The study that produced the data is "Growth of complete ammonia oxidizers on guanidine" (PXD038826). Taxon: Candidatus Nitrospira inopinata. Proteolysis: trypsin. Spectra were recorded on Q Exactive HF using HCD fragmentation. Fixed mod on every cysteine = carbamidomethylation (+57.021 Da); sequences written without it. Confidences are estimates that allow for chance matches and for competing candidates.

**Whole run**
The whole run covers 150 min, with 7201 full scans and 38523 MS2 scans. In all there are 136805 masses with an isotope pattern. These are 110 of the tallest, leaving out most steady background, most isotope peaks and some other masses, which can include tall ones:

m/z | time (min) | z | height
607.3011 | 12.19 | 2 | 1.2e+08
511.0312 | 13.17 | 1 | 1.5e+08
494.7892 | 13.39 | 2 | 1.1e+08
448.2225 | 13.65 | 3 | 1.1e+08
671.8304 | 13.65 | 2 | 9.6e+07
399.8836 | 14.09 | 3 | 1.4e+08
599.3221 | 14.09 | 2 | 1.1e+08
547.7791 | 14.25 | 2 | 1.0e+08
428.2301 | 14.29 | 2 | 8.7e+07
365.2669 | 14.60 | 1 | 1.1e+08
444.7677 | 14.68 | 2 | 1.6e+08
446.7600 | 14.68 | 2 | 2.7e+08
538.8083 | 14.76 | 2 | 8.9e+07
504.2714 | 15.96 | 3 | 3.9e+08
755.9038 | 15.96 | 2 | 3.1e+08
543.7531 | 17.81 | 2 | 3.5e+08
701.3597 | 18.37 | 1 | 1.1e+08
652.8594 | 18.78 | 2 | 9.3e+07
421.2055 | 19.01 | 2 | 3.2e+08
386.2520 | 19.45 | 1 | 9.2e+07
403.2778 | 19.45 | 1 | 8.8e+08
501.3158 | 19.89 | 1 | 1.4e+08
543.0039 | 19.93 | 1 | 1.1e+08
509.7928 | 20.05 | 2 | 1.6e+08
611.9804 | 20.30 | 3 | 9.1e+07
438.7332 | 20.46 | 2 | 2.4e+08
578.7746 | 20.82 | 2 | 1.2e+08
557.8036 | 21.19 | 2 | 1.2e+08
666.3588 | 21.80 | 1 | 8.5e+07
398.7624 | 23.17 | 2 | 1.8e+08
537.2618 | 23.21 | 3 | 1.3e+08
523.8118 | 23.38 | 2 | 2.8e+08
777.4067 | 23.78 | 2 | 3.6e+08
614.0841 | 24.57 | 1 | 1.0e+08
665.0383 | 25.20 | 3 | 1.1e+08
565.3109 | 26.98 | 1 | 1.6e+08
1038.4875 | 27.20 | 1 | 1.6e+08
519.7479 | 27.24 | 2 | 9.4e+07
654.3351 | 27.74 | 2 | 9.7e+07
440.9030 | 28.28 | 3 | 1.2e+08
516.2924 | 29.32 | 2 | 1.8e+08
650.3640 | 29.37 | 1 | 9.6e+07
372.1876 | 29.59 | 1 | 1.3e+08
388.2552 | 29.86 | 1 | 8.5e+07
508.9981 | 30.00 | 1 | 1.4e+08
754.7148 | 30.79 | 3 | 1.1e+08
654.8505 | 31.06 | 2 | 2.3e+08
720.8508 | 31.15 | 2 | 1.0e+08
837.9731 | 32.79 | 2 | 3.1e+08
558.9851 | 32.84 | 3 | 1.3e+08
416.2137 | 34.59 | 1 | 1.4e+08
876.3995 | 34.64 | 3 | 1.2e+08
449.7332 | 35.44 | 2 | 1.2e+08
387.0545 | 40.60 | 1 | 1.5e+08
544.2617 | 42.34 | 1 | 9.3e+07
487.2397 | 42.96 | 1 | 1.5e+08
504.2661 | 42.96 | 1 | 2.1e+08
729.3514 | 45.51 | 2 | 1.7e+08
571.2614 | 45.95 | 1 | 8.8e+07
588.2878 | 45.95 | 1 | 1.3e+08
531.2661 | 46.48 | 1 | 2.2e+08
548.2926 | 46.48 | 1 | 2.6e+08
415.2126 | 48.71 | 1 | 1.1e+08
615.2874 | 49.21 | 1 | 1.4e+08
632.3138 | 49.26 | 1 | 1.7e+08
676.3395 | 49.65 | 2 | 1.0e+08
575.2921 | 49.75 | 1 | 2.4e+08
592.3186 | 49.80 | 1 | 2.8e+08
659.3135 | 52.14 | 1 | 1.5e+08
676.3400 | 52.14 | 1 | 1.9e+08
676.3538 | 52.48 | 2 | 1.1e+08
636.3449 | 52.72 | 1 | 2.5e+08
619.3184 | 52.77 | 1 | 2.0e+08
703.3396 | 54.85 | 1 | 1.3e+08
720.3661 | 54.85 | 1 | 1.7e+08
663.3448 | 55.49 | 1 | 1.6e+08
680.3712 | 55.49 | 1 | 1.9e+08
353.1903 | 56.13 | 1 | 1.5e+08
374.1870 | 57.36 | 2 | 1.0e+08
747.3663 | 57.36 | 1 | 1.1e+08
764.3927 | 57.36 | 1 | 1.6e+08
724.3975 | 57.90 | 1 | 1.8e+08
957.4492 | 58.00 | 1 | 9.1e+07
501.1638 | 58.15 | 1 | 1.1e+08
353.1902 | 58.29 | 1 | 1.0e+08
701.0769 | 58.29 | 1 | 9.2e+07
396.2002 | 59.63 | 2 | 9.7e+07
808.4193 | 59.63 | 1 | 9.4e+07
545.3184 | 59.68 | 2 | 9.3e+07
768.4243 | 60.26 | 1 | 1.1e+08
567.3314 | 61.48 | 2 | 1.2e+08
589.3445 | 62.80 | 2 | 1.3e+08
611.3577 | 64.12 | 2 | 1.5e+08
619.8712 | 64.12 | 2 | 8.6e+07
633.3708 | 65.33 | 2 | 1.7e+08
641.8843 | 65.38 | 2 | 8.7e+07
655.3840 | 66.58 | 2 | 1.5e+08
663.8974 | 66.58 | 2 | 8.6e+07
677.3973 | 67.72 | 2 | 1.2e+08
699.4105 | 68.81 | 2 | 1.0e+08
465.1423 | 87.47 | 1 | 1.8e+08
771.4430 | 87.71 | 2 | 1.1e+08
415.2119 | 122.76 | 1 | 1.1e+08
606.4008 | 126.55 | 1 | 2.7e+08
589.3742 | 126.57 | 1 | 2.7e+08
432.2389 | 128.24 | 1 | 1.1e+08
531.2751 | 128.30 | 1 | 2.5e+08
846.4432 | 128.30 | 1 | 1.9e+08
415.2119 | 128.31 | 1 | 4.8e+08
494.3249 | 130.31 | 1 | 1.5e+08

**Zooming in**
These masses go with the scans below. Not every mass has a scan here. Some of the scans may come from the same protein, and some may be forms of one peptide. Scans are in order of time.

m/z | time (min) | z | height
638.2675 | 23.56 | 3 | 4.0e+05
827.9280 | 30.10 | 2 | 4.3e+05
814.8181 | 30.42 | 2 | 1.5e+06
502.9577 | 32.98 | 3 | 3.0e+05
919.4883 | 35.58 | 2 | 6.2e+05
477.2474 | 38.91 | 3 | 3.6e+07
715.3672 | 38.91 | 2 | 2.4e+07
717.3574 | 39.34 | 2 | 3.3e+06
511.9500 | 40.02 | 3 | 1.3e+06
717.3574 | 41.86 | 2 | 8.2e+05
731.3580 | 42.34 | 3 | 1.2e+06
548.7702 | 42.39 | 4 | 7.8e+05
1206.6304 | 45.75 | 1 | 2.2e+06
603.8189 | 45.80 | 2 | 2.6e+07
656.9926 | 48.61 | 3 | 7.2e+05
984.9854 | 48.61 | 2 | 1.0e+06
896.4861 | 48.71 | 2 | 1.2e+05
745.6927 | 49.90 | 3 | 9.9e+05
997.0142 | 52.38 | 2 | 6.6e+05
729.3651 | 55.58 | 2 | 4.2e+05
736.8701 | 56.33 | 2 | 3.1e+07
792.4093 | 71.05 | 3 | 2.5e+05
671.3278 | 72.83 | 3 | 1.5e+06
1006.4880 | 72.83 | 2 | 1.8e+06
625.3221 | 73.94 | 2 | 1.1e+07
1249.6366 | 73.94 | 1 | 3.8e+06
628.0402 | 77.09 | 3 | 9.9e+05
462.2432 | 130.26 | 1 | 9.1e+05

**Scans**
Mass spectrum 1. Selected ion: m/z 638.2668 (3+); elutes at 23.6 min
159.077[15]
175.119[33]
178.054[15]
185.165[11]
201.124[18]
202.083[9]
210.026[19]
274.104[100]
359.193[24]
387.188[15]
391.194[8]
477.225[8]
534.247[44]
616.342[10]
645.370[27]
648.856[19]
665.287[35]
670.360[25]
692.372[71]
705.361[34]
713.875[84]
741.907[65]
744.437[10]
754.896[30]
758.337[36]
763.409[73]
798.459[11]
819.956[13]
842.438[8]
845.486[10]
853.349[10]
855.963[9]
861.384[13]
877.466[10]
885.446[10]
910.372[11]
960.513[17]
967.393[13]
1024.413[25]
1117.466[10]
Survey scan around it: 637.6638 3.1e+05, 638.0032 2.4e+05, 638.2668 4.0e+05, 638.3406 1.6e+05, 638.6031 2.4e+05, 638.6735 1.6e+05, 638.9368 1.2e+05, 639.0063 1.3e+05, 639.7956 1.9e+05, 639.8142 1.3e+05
Top hit: QRGGGMGGGMGGGGMMGGMGGR (90%)
Protein: Periplasmic heavy metal sensor (NITINOP_0627, A0A0S4KVF5, Candidatus Nitrospira)
Assigned peaks:
175.119	y1
477.225	y5
534.247	y6
665.287	y7
758.337	b9
853.349	y9
910.372	y10
967.393	y11
1024.413	y12
1117.466	b14

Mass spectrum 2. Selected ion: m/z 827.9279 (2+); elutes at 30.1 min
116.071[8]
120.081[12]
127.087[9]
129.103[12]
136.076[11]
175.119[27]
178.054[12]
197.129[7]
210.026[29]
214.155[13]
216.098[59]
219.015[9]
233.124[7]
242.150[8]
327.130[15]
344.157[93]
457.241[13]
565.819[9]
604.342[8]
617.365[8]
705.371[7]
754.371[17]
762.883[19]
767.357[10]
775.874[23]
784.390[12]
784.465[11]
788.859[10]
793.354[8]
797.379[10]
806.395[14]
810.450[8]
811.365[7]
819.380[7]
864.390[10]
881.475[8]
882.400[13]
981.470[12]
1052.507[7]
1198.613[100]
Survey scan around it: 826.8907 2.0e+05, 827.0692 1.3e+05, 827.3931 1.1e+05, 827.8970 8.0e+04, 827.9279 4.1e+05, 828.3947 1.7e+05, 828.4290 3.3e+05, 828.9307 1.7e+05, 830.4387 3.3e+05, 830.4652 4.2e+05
Top hit: SQQIPGYTYGTAAVAK (90%)
Protein: Protogloblin ApPgb (NITINOP_1476, A0A0S4KPT6, Candidatus Nitrospira)
Assigned peaks:
129.103	y1-H2O
136.076	imm Y
214.155	int QI-CO
216.098	b2
242.150	int QI
327.130	b3-NH3
344.157	b3
457.241	b4
617.365	y7
881.475	y9
1198.613	y12

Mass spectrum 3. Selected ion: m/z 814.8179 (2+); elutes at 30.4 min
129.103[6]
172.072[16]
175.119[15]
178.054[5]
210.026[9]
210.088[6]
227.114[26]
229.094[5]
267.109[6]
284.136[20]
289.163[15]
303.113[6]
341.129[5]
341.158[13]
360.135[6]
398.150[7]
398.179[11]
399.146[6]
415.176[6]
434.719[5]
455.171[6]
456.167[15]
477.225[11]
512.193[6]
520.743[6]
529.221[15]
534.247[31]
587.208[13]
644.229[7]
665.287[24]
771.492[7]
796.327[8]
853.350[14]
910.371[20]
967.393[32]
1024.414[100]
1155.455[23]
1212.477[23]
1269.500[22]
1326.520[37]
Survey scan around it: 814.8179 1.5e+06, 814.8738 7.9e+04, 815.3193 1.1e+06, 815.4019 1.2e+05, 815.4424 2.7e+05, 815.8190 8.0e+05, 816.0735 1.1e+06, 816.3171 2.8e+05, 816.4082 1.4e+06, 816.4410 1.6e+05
Against scan 1, the neutral mass is about 284.16 Da lighter. Recurring here: scan 1's y1, y5, y6, y7, y9, y10, y11 and y12.
Top hit: GGGMGGGMGGGGMMGGMGGR (99%)
Protein: Periplasmic heavy metal sensor (NITINOP_0627, A0A0S4KVF5, Candidatus Nitrospira)
Assigned peaks:
172.072	b3
175.119	y1
229.094	int GGGG
289.163	y3
303.113	b4
360.135	b5
399.146	b6-H2O
456.167	b7-H2O
477.225	y5
534.247	y6
587.208	b8-H2O
644.229	b9-H2O
665.287	y7
796.327	y8
853.350	y9
910.371	y10
967.393	y11
1024.414	y12
1155.455	y13
1212.477	y14
1269.500	y15
1326.520	y16

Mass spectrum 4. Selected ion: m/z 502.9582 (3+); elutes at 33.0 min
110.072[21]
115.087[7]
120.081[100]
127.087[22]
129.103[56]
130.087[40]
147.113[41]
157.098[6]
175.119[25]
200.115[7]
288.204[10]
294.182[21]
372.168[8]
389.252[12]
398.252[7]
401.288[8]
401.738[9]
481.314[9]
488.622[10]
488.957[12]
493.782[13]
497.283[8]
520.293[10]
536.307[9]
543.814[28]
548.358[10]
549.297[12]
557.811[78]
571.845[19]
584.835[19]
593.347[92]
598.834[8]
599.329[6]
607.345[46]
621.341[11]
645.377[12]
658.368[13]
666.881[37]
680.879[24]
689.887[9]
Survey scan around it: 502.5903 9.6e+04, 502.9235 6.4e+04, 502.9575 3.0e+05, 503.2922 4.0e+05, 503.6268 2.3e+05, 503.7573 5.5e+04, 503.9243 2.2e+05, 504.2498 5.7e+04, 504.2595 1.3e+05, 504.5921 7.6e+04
Top hit: (+43.01)-RVVTFRPSQVFK (85%)
Protein: Integration host factor subunit alpha (ihfA, A0A0S4KNS7, Candidatus Nitrospira)
Assigned peaks:
120.081	imm F
129.103	y1-H2O
130.087	y1-NH3
147.113	y1
200.115	b1
294.182	y2
398.252	b3
401.738	b6++
493.782	b8++
497.283	precursor-NH3+++
549.297	b9-NH3++
557.811	b9++
598.834	b10-NH3++
607.345	b10++
645.377	y11-H2O++
680.879	b11++

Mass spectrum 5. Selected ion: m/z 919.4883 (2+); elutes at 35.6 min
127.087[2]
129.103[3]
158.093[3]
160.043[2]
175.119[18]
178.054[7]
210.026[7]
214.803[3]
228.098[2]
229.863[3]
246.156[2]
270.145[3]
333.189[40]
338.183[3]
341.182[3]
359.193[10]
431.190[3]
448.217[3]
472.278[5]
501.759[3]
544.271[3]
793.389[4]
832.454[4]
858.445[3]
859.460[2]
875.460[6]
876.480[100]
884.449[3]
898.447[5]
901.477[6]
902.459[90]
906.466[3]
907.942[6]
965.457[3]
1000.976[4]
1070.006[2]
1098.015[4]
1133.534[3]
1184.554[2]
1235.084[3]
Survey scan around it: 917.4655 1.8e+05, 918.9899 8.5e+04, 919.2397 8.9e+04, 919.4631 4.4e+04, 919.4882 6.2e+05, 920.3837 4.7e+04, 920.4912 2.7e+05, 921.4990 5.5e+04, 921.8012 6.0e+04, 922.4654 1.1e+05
Top hit: unknown

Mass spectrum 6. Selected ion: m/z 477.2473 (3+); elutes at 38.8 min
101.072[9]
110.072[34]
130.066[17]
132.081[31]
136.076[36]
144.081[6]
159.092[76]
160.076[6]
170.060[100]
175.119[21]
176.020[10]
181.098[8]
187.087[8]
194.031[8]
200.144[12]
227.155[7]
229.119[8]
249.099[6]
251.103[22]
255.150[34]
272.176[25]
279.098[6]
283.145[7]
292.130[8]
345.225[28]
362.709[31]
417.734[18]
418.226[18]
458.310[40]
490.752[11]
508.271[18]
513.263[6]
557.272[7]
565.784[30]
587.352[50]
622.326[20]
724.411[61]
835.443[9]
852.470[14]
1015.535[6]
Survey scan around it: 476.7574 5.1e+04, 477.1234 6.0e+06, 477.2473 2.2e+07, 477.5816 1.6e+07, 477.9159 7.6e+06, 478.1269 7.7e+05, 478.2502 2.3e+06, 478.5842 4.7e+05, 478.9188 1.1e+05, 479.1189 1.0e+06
Top hit: WLDYQHEIGLR (99%)
Protein: Protogloblin ApPgb (NITINOP_1476, A0A0S4KPT6, Candidatus Nitrospira)
Assigned peaks:
101.072	imm Q
110.072	imm H
136.076	imm Y
159.092	imm W
175.119	y1
229.119	int LD
251.103	int DY-CO
272.176	a2
279.098	int DY
292.130	int YQ
345.225	y3
362.709	y6++
417.734	y7-H2O++
418.226	y7-NH3++
458.310	y4
508.271	y8++
557.272	y9-NH3++
565.784	y9++
587.352	y5
622.326	y10++
724.411	y6
835.443	y7-NH3
852.470	y7
1015.535	y8

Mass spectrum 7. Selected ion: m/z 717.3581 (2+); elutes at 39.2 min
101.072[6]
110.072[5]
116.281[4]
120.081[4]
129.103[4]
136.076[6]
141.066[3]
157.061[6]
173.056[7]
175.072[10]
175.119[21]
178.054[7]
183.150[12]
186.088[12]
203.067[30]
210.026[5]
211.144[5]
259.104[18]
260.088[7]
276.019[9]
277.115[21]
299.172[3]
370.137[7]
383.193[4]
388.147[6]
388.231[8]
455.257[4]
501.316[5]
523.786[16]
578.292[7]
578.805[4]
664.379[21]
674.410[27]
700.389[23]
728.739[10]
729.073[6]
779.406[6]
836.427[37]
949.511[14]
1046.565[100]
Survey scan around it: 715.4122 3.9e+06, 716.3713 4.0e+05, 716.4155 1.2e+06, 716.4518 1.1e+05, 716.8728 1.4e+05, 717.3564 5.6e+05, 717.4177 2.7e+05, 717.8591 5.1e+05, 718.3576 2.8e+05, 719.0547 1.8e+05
Top hit: SDGQPLGDYLGGVR (99%)
Protein: Protogloblin ApPgb (NITINOP_1476, A0A0S4KPT6, Candidatus Nitrospira)
Assigned peaks:
101.072	imm Q
136.076	imm Y
173.056	int DG
175.072	a2
175.119	y1
183.150	int PL-CO
186.088	int GQ
203.067	b2
211.144	int PL
260.088	b3
370.137	b4-H2O
383.193	int PLGD
388.147	b4
388.231	y4
501.316	y5
523.786	y10++
578.805	y11-H2O++
664.379	y6
779.406	y7
836.427	y8
949.511	y9
1046.565	y10

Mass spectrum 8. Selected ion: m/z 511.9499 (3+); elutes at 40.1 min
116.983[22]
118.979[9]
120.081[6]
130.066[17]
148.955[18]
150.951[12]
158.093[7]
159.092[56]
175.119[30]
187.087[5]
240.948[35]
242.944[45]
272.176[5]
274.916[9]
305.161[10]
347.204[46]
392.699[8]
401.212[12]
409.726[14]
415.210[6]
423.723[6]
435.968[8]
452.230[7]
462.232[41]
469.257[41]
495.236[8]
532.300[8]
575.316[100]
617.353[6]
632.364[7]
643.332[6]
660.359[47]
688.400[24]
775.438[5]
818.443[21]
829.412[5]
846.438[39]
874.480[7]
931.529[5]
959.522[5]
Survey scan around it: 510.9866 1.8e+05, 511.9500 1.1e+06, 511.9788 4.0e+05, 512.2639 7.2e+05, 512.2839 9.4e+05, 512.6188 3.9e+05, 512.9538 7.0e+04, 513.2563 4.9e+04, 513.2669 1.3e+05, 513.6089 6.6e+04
Top hit: K(+43.01)RFGQWILDTAR (80%) or (+43.01)-KRFGQWILDTAR (10%)
The doubt is over which residue is modified.
Protein: Protogloblin ApPgb (NITINOP_1476, A0A0S4KPT6, Candidatus Nitrospira)
Assigned peaks, taking the likeliest candidate:
120.081	imm F
158.093	y1-NH3
159.092	imm W
175.119	y1
347.204	y3
415.210	b6-NH3++
423.723	b6++
462.232	y4
532.300	b4
575.316	y5
632.364	a5
643.332	b5-NH3
660.359	b5
688.400	y6
818.443	a6
829.412	b6-NH3
846.438	b6
874.480	y7
931.529	a7
959.522	b7

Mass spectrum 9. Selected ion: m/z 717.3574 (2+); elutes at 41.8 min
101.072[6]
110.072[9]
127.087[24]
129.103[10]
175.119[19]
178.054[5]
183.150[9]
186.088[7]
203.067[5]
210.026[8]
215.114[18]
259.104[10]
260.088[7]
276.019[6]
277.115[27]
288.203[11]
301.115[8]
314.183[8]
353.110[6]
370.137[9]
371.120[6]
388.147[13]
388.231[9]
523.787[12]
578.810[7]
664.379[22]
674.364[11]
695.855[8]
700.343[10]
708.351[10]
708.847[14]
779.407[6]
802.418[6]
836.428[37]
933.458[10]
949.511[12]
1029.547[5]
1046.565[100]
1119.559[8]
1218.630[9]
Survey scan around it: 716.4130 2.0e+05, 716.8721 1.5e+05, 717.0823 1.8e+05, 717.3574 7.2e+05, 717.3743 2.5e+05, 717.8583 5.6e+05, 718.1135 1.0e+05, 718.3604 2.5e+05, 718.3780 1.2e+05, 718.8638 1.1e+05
Same precursor as scan 7, but 3 min later. Shared peaks include that scan's y1, y4, y6, y7, y8, y9, y10 and y10++.
Top hit: SDGQPLGDYLGGVR (99%)
Protein: Protogloblin ApPgb (NITINOP_1476, A0A0S4KPT6, Candidatus Nitrospira)
Assigned peaks:
101.072	imm Q
175.119	y1
186.088	int GQ
203.067	b2
260.088	b3
301.115	int DGQ
314.183	y3-NH3
370.137	b4-H2O
371.120	b4-NH3
388.147	b4
388.231	y4
523.787	y10++
578.810	y11-H2O++
664.379	y6
708.351	precursor-H2O++
708.847	precursor-NH3++
779.407	y7
836.428	y8
949.511	y9
1029.547	y10-NH3
1046.565	y10

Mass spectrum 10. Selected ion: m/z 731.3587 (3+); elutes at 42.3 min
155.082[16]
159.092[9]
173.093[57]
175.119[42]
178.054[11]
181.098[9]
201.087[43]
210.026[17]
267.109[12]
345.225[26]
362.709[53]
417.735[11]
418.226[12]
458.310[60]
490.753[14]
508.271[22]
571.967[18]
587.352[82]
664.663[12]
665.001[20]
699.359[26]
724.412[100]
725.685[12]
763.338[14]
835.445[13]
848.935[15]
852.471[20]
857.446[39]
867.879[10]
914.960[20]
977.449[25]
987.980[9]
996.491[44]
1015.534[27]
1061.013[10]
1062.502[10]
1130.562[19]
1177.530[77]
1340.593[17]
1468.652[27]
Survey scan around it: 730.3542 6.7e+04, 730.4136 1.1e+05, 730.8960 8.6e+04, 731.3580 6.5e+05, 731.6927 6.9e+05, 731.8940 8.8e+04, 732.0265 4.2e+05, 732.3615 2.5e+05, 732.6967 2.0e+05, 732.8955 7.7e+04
Relative to scan 6, this peptide measures about 762.33 Da heavier. Recurring here: scan 6's y3, y4, y5, y6, y6++, y7, y8 and y8++.
Top hit: AEYDQRWLDYQHEIGLR (99%)
Protein: Protogloblin ApPgb (NITINOP_1476, A0A0S4KPT6, Candidatus Nitrospira)
Assigned peaks:
159.092	imm W
173.093	a2
175.119	y1
201.087	b2
267.109	int HE
345.225	y3
362.709	y6++
417.735	y7-H2O++
418.226	y7-NH3++
458.310	y4
508.271	y8++
587.352	y5
664.663	y15+++
665.001	y15+++ 13C
724.412	y6
725.685	precursor-NH3+++
763.338	b6
835.445	y7-NH3
848.935	y13-NH3++
852.471	y7
857.446	y13++
867.879	b13++
914.960	y14++
987.980	y15-NH3++
996.491	y15++
1015.534	y8
1061.013	y16++
1062.502	b8
1130.562	y9
1177.530	b9
1340.593	b10
1468.652	b11

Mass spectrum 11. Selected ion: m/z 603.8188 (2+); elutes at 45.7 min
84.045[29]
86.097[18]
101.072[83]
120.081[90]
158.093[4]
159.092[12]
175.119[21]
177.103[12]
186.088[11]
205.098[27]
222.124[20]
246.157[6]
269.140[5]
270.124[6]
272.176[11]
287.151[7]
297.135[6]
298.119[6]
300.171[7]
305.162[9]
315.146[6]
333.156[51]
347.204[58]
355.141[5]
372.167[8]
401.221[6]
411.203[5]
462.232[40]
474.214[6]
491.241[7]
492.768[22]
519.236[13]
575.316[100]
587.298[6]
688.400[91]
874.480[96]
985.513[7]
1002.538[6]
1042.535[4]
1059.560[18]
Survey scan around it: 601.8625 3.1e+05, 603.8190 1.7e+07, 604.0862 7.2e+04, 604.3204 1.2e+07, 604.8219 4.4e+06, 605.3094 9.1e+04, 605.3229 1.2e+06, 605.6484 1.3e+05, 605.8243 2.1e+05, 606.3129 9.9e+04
Top hit: FGQWILDTAR (99%)
Protein: Protogloblin ApPgb (NITINOP_1476, A0A0S4KPT6, Candidatus Nitrospira)
Assigned peaks:
84.045	imm Q-NH3
86.097	imm L/I
101.072	imm Q
120.081	imm F
158.093	y1-NH3
159.092	imm W
175.119	y1
177.103	a2
186.088	int GQ
205.098	b2
246.157	y2
272.176	int WI-CO
300.171	int WI
305.162	a3
315.146	b3-H2O
333.156	b3
347.204	y3
372.167	int GQW
462.232	y4
491.241	a4
492.768	y8-H2O++
519.236	b4
575.316	y5
688.400	y6
874.480	y7
985.513	y8-NH3
1002.538	y8
1042.535	y9-NH3
1059.560	y9

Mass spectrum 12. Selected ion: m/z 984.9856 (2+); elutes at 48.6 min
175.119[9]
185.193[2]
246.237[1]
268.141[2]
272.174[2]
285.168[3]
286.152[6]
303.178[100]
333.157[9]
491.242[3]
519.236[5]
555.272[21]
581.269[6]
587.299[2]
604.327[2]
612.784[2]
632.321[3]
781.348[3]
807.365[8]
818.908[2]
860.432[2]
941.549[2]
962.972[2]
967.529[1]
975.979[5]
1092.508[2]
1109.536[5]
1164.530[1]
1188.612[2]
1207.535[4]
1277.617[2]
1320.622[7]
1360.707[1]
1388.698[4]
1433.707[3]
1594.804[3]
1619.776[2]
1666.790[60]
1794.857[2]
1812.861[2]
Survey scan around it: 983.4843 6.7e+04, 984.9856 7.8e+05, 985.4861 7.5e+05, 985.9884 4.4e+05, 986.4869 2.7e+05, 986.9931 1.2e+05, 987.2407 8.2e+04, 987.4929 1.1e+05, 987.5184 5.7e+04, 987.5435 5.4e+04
Compared with scan 11, this peptide measures about 762.33 Da heavier. Shared peaks include scan 11's b3, b4 and y1. Moved by the same mass: scan 11's y3 to 1109.536 (y9 here).
Top hit: FGQWILDTARAEYDQR (99%)
Protein: Protogloblin ApPgb (NITINOP_1476, A0A0S4KPT6, Candidatus Nitrospira)
Assigned peaks:
175.119	y1
285.168	y2-H2O
286.152	y2-NH3
303.178	y2
333.157	b3
491.242	a4
519.236	b4
555.272	y9++
581.269	y4
604.327	a5
612.784	y10++
632.321	b5
781.348	y6
818.908	y13++
860.432	b7
975.979	precursor-H2O++
1092.508	y9-NH3
1109.536	y9
1188.612	b10
1207.535	y10-NH3
1320.622	y11-NH3
1360.707	a12
1388.698	b12
1433.707	y12-NH3
1619.776	y13-NH3
1666.790	b14
1794.857	b15

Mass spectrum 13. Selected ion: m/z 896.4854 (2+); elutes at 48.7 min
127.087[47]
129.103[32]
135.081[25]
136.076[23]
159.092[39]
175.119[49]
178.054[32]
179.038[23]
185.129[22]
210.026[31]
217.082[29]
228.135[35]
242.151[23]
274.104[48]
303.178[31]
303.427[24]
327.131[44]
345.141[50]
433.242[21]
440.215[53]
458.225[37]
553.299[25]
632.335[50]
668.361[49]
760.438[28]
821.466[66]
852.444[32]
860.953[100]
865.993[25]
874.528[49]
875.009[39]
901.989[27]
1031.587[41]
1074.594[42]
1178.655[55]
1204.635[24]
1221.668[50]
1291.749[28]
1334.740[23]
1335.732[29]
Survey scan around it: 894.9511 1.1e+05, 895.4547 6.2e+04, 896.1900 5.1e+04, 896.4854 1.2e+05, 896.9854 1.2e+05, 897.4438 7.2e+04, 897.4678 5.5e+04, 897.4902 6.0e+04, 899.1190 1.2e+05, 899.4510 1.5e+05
Top hit: SEGALLFSAIK(+43.01)AQQSAK (80%)
Protein: Periplasmic heavy metal sensor (NITINOP_0627, A0A0S4KVF5, Candidatus Nitrospira), if the peptide is right
Assigned peaks:
129.103	y1-H2O
217.082	b2
242.151	int GAL
274.104	b3
327.131	b4-H2O
345.141	b4
433.242	y4
440.215	b5-H2O
458.225	b5
553.299	b6-H2O
632.335	y6
1074.594	y10
1204.635	y11-NH3
1221.668	y11
1334.740	y12
1335.732	y12 13C

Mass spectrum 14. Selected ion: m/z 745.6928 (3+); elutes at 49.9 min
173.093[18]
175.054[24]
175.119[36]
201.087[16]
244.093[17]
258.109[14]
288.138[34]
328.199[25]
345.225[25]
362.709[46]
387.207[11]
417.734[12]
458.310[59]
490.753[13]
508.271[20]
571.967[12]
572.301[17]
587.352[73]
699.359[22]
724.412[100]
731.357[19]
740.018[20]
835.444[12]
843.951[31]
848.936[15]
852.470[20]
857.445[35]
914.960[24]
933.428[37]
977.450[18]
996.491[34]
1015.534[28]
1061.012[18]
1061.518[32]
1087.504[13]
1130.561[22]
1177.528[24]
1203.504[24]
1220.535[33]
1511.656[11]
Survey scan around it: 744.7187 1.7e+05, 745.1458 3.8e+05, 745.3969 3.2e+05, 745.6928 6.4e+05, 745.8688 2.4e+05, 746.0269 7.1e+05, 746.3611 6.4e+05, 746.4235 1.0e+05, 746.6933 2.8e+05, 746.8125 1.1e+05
Compared with scan 10, the neutral mass is about 43.00 Da heavier. Recurring here: that scan's y7, y8, y8++, y9, y13++, y14++, y15++ and y16++. Shifted by that mass: that scan's b2 to 244.093, b9 to 1220.535, b11 to 1511.656.
Top hit: (+43.01)-AEYDQRWLDYQHEIGLR (85%)
Protein: Protogloblin ApPgb (NITINOP_1476, A0A0S4KPT6, Candidatus Nitrospira)
Assigned peaks:
175.119	y1
244.093	b2
328.199	y3-NH3
345.225	y3
362.709	y6++
417.734	y7-H2O++
458.310	y4
508.271	y8++
587.352	y5
724.412	y6
740.018	precursor-NH3+++
835.444	y7-NH3
848.936	y13-NH3++
852.470	y7
857.445	y13++
914.960	y14++
996.491	y15++
1015.534	y8
1061.012	y16++
1061.518	y16++ 13C
1087.504	b8-H2O
1130.561	y9
1203.504	b9-NH3
1220.535	b9
1511.656	b11

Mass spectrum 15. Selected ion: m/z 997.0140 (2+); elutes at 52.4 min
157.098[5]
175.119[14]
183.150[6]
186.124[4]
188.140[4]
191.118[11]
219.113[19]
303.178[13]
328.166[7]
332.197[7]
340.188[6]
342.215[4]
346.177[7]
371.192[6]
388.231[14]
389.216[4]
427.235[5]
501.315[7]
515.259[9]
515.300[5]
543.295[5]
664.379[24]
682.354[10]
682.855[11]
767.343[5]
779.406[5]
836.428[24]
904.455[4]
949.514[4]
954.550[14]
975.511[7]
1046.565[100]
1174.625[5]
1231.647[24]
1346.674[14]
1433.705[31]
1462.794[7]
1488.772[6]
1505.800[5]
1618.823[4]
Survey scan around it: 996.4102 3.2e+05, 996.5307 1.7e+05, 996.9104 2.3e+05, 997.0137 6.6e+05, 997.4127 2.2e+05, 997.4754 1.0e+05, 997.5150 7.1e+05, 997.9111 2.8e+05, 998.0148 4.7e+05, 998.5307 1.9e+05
Compared with scan 7, this peptide measures about 559.31 Da heavier. Shared peaks include scan 7's y1, y4, y5, y6, y7, y8, y9 and y10.
Top hit: AFLGK(+43.01)SDGQPLGDYLGGVR (90%)
Protein: Protogloblin ApPgb (NITINOP_1476, A0A0S4KPT6, Candidatus Nitrospira)
Assigned peaks:
157.098	int GV
175.119	y1
191.118	a2
219.113	b2
332.197	b3
342.215	int LGK(+43.01)
388.231	y4
389.216	b4
501.315	y5
543.295	b5-NH3
664.379	y6
779.406	y7
836.428	y8
949.514	y9
1046.565	y10
1174.625	y11
1231.647	y12
1346.674	y13
1433.705	y14

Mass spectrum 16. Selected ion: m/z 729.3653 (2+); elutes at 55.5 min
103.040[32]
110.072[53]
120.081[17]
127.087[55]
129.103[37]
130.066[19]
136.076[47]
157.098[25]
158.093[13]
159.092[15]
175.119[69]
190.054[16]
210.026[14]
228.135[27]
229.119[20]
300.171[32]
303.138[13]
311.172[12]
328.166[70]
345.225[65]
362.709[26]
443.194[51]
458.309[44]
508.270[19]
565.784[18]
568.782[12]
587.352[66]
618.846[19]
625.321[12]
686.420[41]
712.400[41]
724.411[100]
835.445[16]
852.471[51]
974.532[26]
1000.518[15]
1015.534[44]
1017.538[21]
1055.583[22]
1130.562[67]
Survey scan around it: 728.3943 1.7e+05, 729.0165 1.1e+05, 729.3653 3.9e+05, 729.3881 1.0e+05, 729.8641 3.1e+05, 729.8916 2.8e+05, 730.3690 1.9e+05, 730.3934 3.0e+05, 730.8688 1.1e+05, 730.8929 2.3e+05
Relative to scan 6, the neutral mass is about 28.00 Da heavier. Shared peaks include that scan's y4, y5, y6, y6++, y7, y8, y8++ and y9++.
Top hit: (+27.99)-WLDYQHEIGLR (90%)
Protein: Protogloblin ApPgb (NITINOP_1476, A0A0S4KPT6, Candidatus Nitrospira)
Assigned peaks:
110.072	imm H
136.076	imm Y
158.093	y1-NH3
159.092	imm W
175.119	y1
229.119	int LD
300.171	a2
328.166	b2
345.225	y3
362.709	y6++
443.194	b3
458.309	y4
508.270	y8++
565.784	y9++
587.352	y5
724.411	y6
835.445	y7-NH3
852.471	y7
1015.534	y8
1130.562	y9

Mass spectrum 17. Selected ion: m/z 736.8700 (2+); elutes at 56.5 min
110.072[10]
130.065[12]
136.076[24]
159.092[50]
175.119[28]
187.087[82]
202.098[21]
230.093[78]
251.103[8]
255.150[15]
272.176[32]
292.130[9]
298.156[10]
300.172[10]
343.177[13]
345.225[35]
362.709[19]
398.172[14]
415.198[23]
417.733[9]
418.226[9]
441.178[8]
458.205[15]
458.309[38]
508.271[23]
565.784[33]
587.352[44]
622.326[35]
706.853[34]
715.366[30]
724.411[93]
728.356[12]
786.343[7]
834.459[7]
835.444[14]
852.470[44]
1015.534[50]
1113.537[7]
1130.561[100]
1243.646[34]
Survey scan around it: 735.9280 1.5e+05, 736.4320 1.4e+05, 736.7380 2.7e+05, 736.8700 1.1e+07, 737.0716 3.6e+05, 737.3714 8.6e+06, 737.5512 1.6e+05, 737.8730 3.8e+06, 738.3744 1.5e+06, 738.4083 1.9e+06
Relative to scan 6, the neutral mass is about 43.01 Da heavier. The peaks in common include that scan's y5, y6, y6++, y7, y8, y8++, y9++ and y10++.
Top hit: (+43.01)-WLDYQHEIGLR (75%)
Protein: Protogloblin ApPgb (NITINOP_1476, A0A0S4KPT6, Candidatus Nitrospira), if the peptide is right
Assigned peaks:
110.072	imm H
136.076	imm Y
159.092	imm W
175.119	y1
202.098	a1
230.093	b1
292.130	int YQ
343.177	b2
345.225	y3
362.709	y6++
417.733	y7-H2O++
418.226	y7-NH3++
458.205	b3
458.309	y4
508.271	y8++
565.784	y9++
587.352	y5
622.326	y10++
724.411	y6
728.356	precursor-NH3++
834.459	y7-H2O
835.444	y7-NH3
852.470	y7
1015.534	y8
1113.537	y9-NH3
1130.561	y9
1243.646	y10

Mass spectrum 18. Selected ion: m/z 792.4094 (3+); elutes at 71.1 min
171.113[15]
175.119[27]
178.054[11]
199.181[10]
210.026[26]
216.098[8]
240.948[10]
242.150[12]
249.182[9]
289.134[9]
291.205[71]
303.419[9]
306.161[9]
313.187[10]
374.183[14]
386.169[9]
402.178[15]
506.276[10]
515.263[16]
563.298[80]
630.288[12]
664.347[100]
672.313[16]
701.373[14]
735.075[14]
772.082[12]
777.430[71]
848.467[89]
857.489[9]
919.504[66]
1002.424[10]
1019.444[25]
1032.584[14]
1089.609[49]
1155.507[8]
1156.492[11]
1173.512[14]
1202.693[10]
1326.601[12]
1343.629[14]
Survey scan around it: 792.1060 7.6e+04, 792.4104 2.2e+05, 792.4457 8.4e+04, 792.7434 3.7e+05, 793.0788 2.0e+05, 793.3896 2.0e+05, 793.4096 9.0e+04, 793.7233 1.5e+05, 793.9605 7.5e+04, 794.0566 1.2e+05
Top hit: unknown

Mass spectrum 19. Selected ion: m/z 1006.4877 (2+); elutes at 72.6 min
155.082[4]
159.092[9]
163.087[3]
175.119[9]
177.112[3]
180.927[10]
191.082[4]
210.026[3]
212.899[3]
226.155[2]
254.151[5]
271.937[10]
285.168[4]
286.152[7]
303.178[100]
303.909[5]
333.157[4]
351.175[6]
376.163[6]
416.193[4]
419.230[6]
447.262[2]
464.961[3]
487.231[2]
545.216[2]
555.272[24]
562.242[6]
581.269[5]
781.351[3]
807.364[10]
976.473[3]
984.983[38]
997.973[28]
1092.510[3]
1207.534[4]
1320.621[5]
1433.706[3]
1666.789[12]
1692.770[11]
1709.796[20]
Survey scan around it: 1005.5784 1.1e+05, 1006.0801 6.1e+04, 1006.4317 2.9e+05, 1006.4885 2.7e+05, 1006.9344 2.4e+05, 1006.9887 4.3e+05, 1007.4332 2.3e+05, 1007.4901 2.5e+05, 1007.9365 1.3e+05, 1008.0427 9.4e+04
Against scan 12, this peptide measures about 43.00 Da heavier. The peaks in common include scan 12's y1, y2, y4, y6 and y9++. Shifted by that mass: scan 12's b3 to 376.163, b4 to 562.242, b14 to 1709.796.
Top hit: (+43.01)-FGQWILDTARAEYDQR (90%)
Protein: Protogloblin ApPgb (NITINOP_1476, A0A0S4KPT6, Candidatus Nitrospira)
Assigned peaks:
159.092	imm W
163.087	a1
175.119	y1
191.082	b1
285.168	y2-H2O
286.152	y2-NH3
303.178	y2
376.163	b3
545.216	b4-NH3
555.272	y9++
562.242	b4
581.269	y4
781.351	y6
997.973	precursor-NH3++
1092.510	y9-NH3
1207.534	y10-NH3
1320.621	y11-NH3
1433.706	y12-NH3
1692.770	b14-NH3
1709.796	b14

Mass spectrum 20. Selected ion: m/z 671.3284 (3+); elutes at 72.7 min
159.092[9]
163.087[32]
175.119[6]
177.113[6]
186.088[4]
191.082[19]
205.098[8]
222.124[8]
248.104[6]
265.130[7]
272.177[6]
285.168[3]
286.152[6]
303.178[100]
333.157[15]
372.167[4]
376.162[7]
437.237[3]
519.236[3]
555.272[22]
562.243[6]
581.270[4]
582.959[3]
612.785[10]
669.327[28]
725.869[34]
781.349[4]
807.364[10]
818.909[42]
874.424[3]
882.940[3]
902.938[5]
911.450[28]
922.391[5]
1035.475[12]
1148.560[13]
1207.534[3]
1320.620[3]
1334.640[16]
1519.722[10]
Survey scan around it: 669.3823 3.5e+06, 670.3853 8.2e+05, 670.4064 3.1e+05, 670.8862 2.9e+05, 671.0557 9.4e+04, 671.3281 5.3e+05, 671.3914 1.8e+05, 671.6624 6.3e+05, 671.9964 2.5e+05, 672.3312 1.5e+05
Same neutral mass as scan 19, at another charge and at about the same time. The peaks in common include scan 19's b1, b3, b4, y1, y2, y4, y6 and y9++.
Top hit: (+43.01)-FGQWILDTARAEYDQR (90%)
Protein: Protogloblin ApPgb (NITINOP_1476, A0A0S4KPT6, Candidatus Nitrospira)
Assigned peaks:
159.092	imm W
163.087	a1
175.119	y1
186.088	int GQ
191.082	b1
248.104	b2
285.168	y2-H2O
286.152	y2-NH3
303.178	y2
372.167	int GQW
376.162	b3
555.272	y9++
562.243	b4
581.270	y4
612.785	y10++
669.327	y11++
725.869	y12++
781.349	y6
818.909	y13++
874.424	y14-NH3++
882.940	y14++
902.938	y15-NH3++
911.450	y15++
1207.534	y10-NH3
1320.620	y11-NH3

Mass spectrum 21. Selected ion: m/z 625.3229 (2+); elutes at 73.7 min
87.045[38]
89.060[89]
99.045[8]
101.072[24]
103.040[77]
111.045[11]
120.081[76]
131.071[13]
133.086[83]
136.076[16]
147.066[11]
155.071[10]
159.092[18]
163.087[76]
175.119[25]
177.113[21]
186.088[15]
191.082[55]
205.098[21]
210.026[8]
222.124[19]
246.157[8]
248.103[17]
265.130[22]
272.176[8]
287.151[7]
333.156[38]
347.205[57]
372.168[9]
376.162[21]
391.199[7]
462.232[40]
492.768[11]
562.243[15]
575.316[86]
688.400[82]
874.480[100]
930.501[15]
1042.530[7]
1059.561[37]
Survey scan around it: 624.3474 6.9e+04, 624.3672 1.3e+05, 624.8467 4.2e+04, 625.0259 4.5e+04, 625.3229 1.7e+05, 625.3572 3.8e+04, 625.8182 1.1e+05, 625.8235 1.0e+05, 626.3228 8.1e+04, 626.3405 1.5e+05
Relative to scan 11, the neutral mass is about 43.01 Da heavier. Recurring here: scan 11's y1, y2, y3, y4, y5, y6, y7 and y9. Moved by the same mass: scan 11's b2 to 248.103, b3 to 376.162, b4 to 562.243.
Top hit: (+43.01)-FGQWILDTAR (90%)
Protein: Protogloblin ApPgb (NITINOP_1476, A0A0S4KPT6, Candidatus Nitrospira)
Assigned peaks:
101.072	imm Q
120.081	imm F
159.092	imm W
163.087	a1
175.119	y1
186.088	int GQ
191.082	b1
246.157	y2
248.103	b2
347.205	y3
372.168	int GQW
376.162	b3
462.232	y4
492.768	y8-H2O++
562.243	b4
575.316	y5
688.400	y6
874.480	y7
1042.530	y9-NH3
1059.561	y9

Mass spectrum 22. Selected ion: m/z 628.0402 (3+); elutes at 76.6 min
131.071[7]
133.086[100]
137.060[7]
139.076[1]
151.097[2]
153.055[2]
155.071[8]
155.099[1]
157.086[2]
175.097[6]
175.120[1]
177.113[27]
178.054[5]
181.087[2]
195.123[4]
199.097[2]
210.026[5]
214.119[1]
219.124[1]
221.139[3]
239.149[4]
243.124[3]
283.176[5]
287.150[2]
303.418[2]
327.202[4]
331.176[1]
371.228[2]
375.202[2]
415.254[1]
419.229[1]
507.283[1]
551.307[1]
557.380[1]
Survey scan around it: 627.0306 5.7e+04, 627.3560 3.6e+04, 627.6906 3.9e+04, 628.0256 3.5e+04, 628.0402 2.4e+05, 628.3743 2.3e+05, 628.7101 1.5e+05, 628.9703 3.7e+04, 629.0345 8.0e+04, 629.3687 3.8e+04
Top hit: no confident match

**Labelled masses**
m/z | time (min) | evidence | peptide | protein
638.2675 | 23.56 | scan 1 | QRGGGMGGGMGGGGMMGGMGGR | Periplasmic heavy metal sensor (A0A0S4KVF5)
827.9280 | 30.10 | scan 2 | SQQIPGYTYGTAAVAK | Protogloblin ApPgb (A0A0S4KPT6)
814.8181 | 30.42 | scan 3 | GGGMGGGMGGGGMMGGMGGR | Periplasmic heavy metal sensor (A0A0S4KVF5)
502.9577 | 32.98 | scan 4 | (+43.01)-RVVTFRPSQVFK | ihfA
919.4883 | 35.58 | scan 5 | unlabelled | -
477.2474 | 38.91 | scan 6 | WLDYQHEIGLR | Protogloblin ApPgb (A0A0S4KPT6)
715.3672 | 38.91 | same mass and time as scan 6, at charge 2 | WLDYQHEIGLR | Protogloblin ApPgb (A0A0S4KPT6)
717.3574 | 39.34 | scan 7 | SDGQPLGDYLGGVR | Protogloblin ApPgb (A0A0S4KPT6)
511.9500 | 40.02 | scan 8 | K(+43.01)RFGQWILDTAR (site uncertain) | Protogloblin ApPgb (A0A0S4KPT6)
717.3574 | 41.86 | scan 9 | SDGQPLGDYLGGVR | Protogloblin ApPgb (A0A0S4KPT6)
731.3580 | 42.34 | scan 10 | AEYDQRWLDYQHEIGLR | Protogloblin ApPgb (A0A0S4KPT6)
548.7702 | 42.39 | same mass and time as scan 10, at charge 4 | AEYDQRWLDYQHEIGLR | Protogloblin ApPgb (A0A0S4KPT6)
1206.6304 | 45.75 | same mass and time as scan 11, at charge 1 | FGQWILDTAR | Protogloblin ApPgb (A0A0S4KPT6)
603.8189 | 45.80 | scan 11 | FGQWILDTAR | Protogloblin ApPgb (A0A0S4KPT6)
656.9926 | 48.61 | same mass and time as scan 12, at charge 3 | FGQWILDTARAEYDQR | Protogloblin ApPgb (A0A0S4KPT6)
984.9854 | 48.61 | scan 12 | FGQWILDTARAEYDQR | Protogloblin ApPgb (A0A0S4KPT6)
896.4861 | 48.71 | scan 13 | SEGALLFSAIK(+43.01)AQQSAK (uncertain) | Periplasmic heavy metal sensor (A0A0S4KVF5), if the peptide is right
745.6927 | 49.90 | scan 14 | (+43.01)-AEYDQRWLDYQHEIGLR | Protogloblin ApPgb (A0A0S4KPT6)
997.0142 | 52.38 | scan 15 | AFLGK(+43.01)SDGQPLGDYLGGVR | Protogloblin ApPgb (A0A0S4KPT6)
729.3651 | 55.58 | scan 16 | (+27.99)-WLDYQHEIGLR | Protogloblin ApPgb (A0A0S4KPT6)
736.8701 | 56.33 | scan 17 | (+43.01)-WLDYQHEIGLR (uncertain) | Protogloblin ApPgb (A0A0S4KPT6), if the peptide is right
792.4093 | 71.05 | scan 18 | unlabelled | -
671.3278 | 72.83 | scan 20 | (+43.01)-FGQWILDTARAEYDQR | Protogloblin ApPgb (A0A0S4KPT6)
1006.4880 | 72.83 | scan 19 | (+43.01)-FGQWILDTARAEYDQR | Protogloblin ApPgb (A0A0S4KPT6)
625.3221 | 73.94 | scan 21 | (+43.01)-FGQWILDTAR | Protogloblin ApPgb (A0A0S4KPT6)
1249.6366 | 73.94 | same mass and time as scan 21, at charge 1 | (+43.01)-FGQWILDTAR | Protogloblin ApPgb (A0A0S4KPT6)
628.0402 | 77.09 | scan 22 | unlabelled | -
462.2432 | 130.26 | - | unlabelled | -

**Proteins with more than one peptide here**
- Scans 1 and 3: 2 peptides of Periplasmic heavy metal sensor (NITINOP_0627, A0A0S4KVF5, Candidatus Nitrospira). These scans cover residues 162-183 of its 259 residues. Scan 13 may belong here too.
- Scans 2, 6, 7, 8, 9, 10, 11, 12, 14, 15, 16, 19, 20 and 21: 8 peptides of Protogloblin ApPgb (NITINOP_1476, A0A0S4KPT6, Candidatus Nitrospira). These scans cover residues 2-17 and 73-120 of its 197 residues. Scan 17 may belong here too.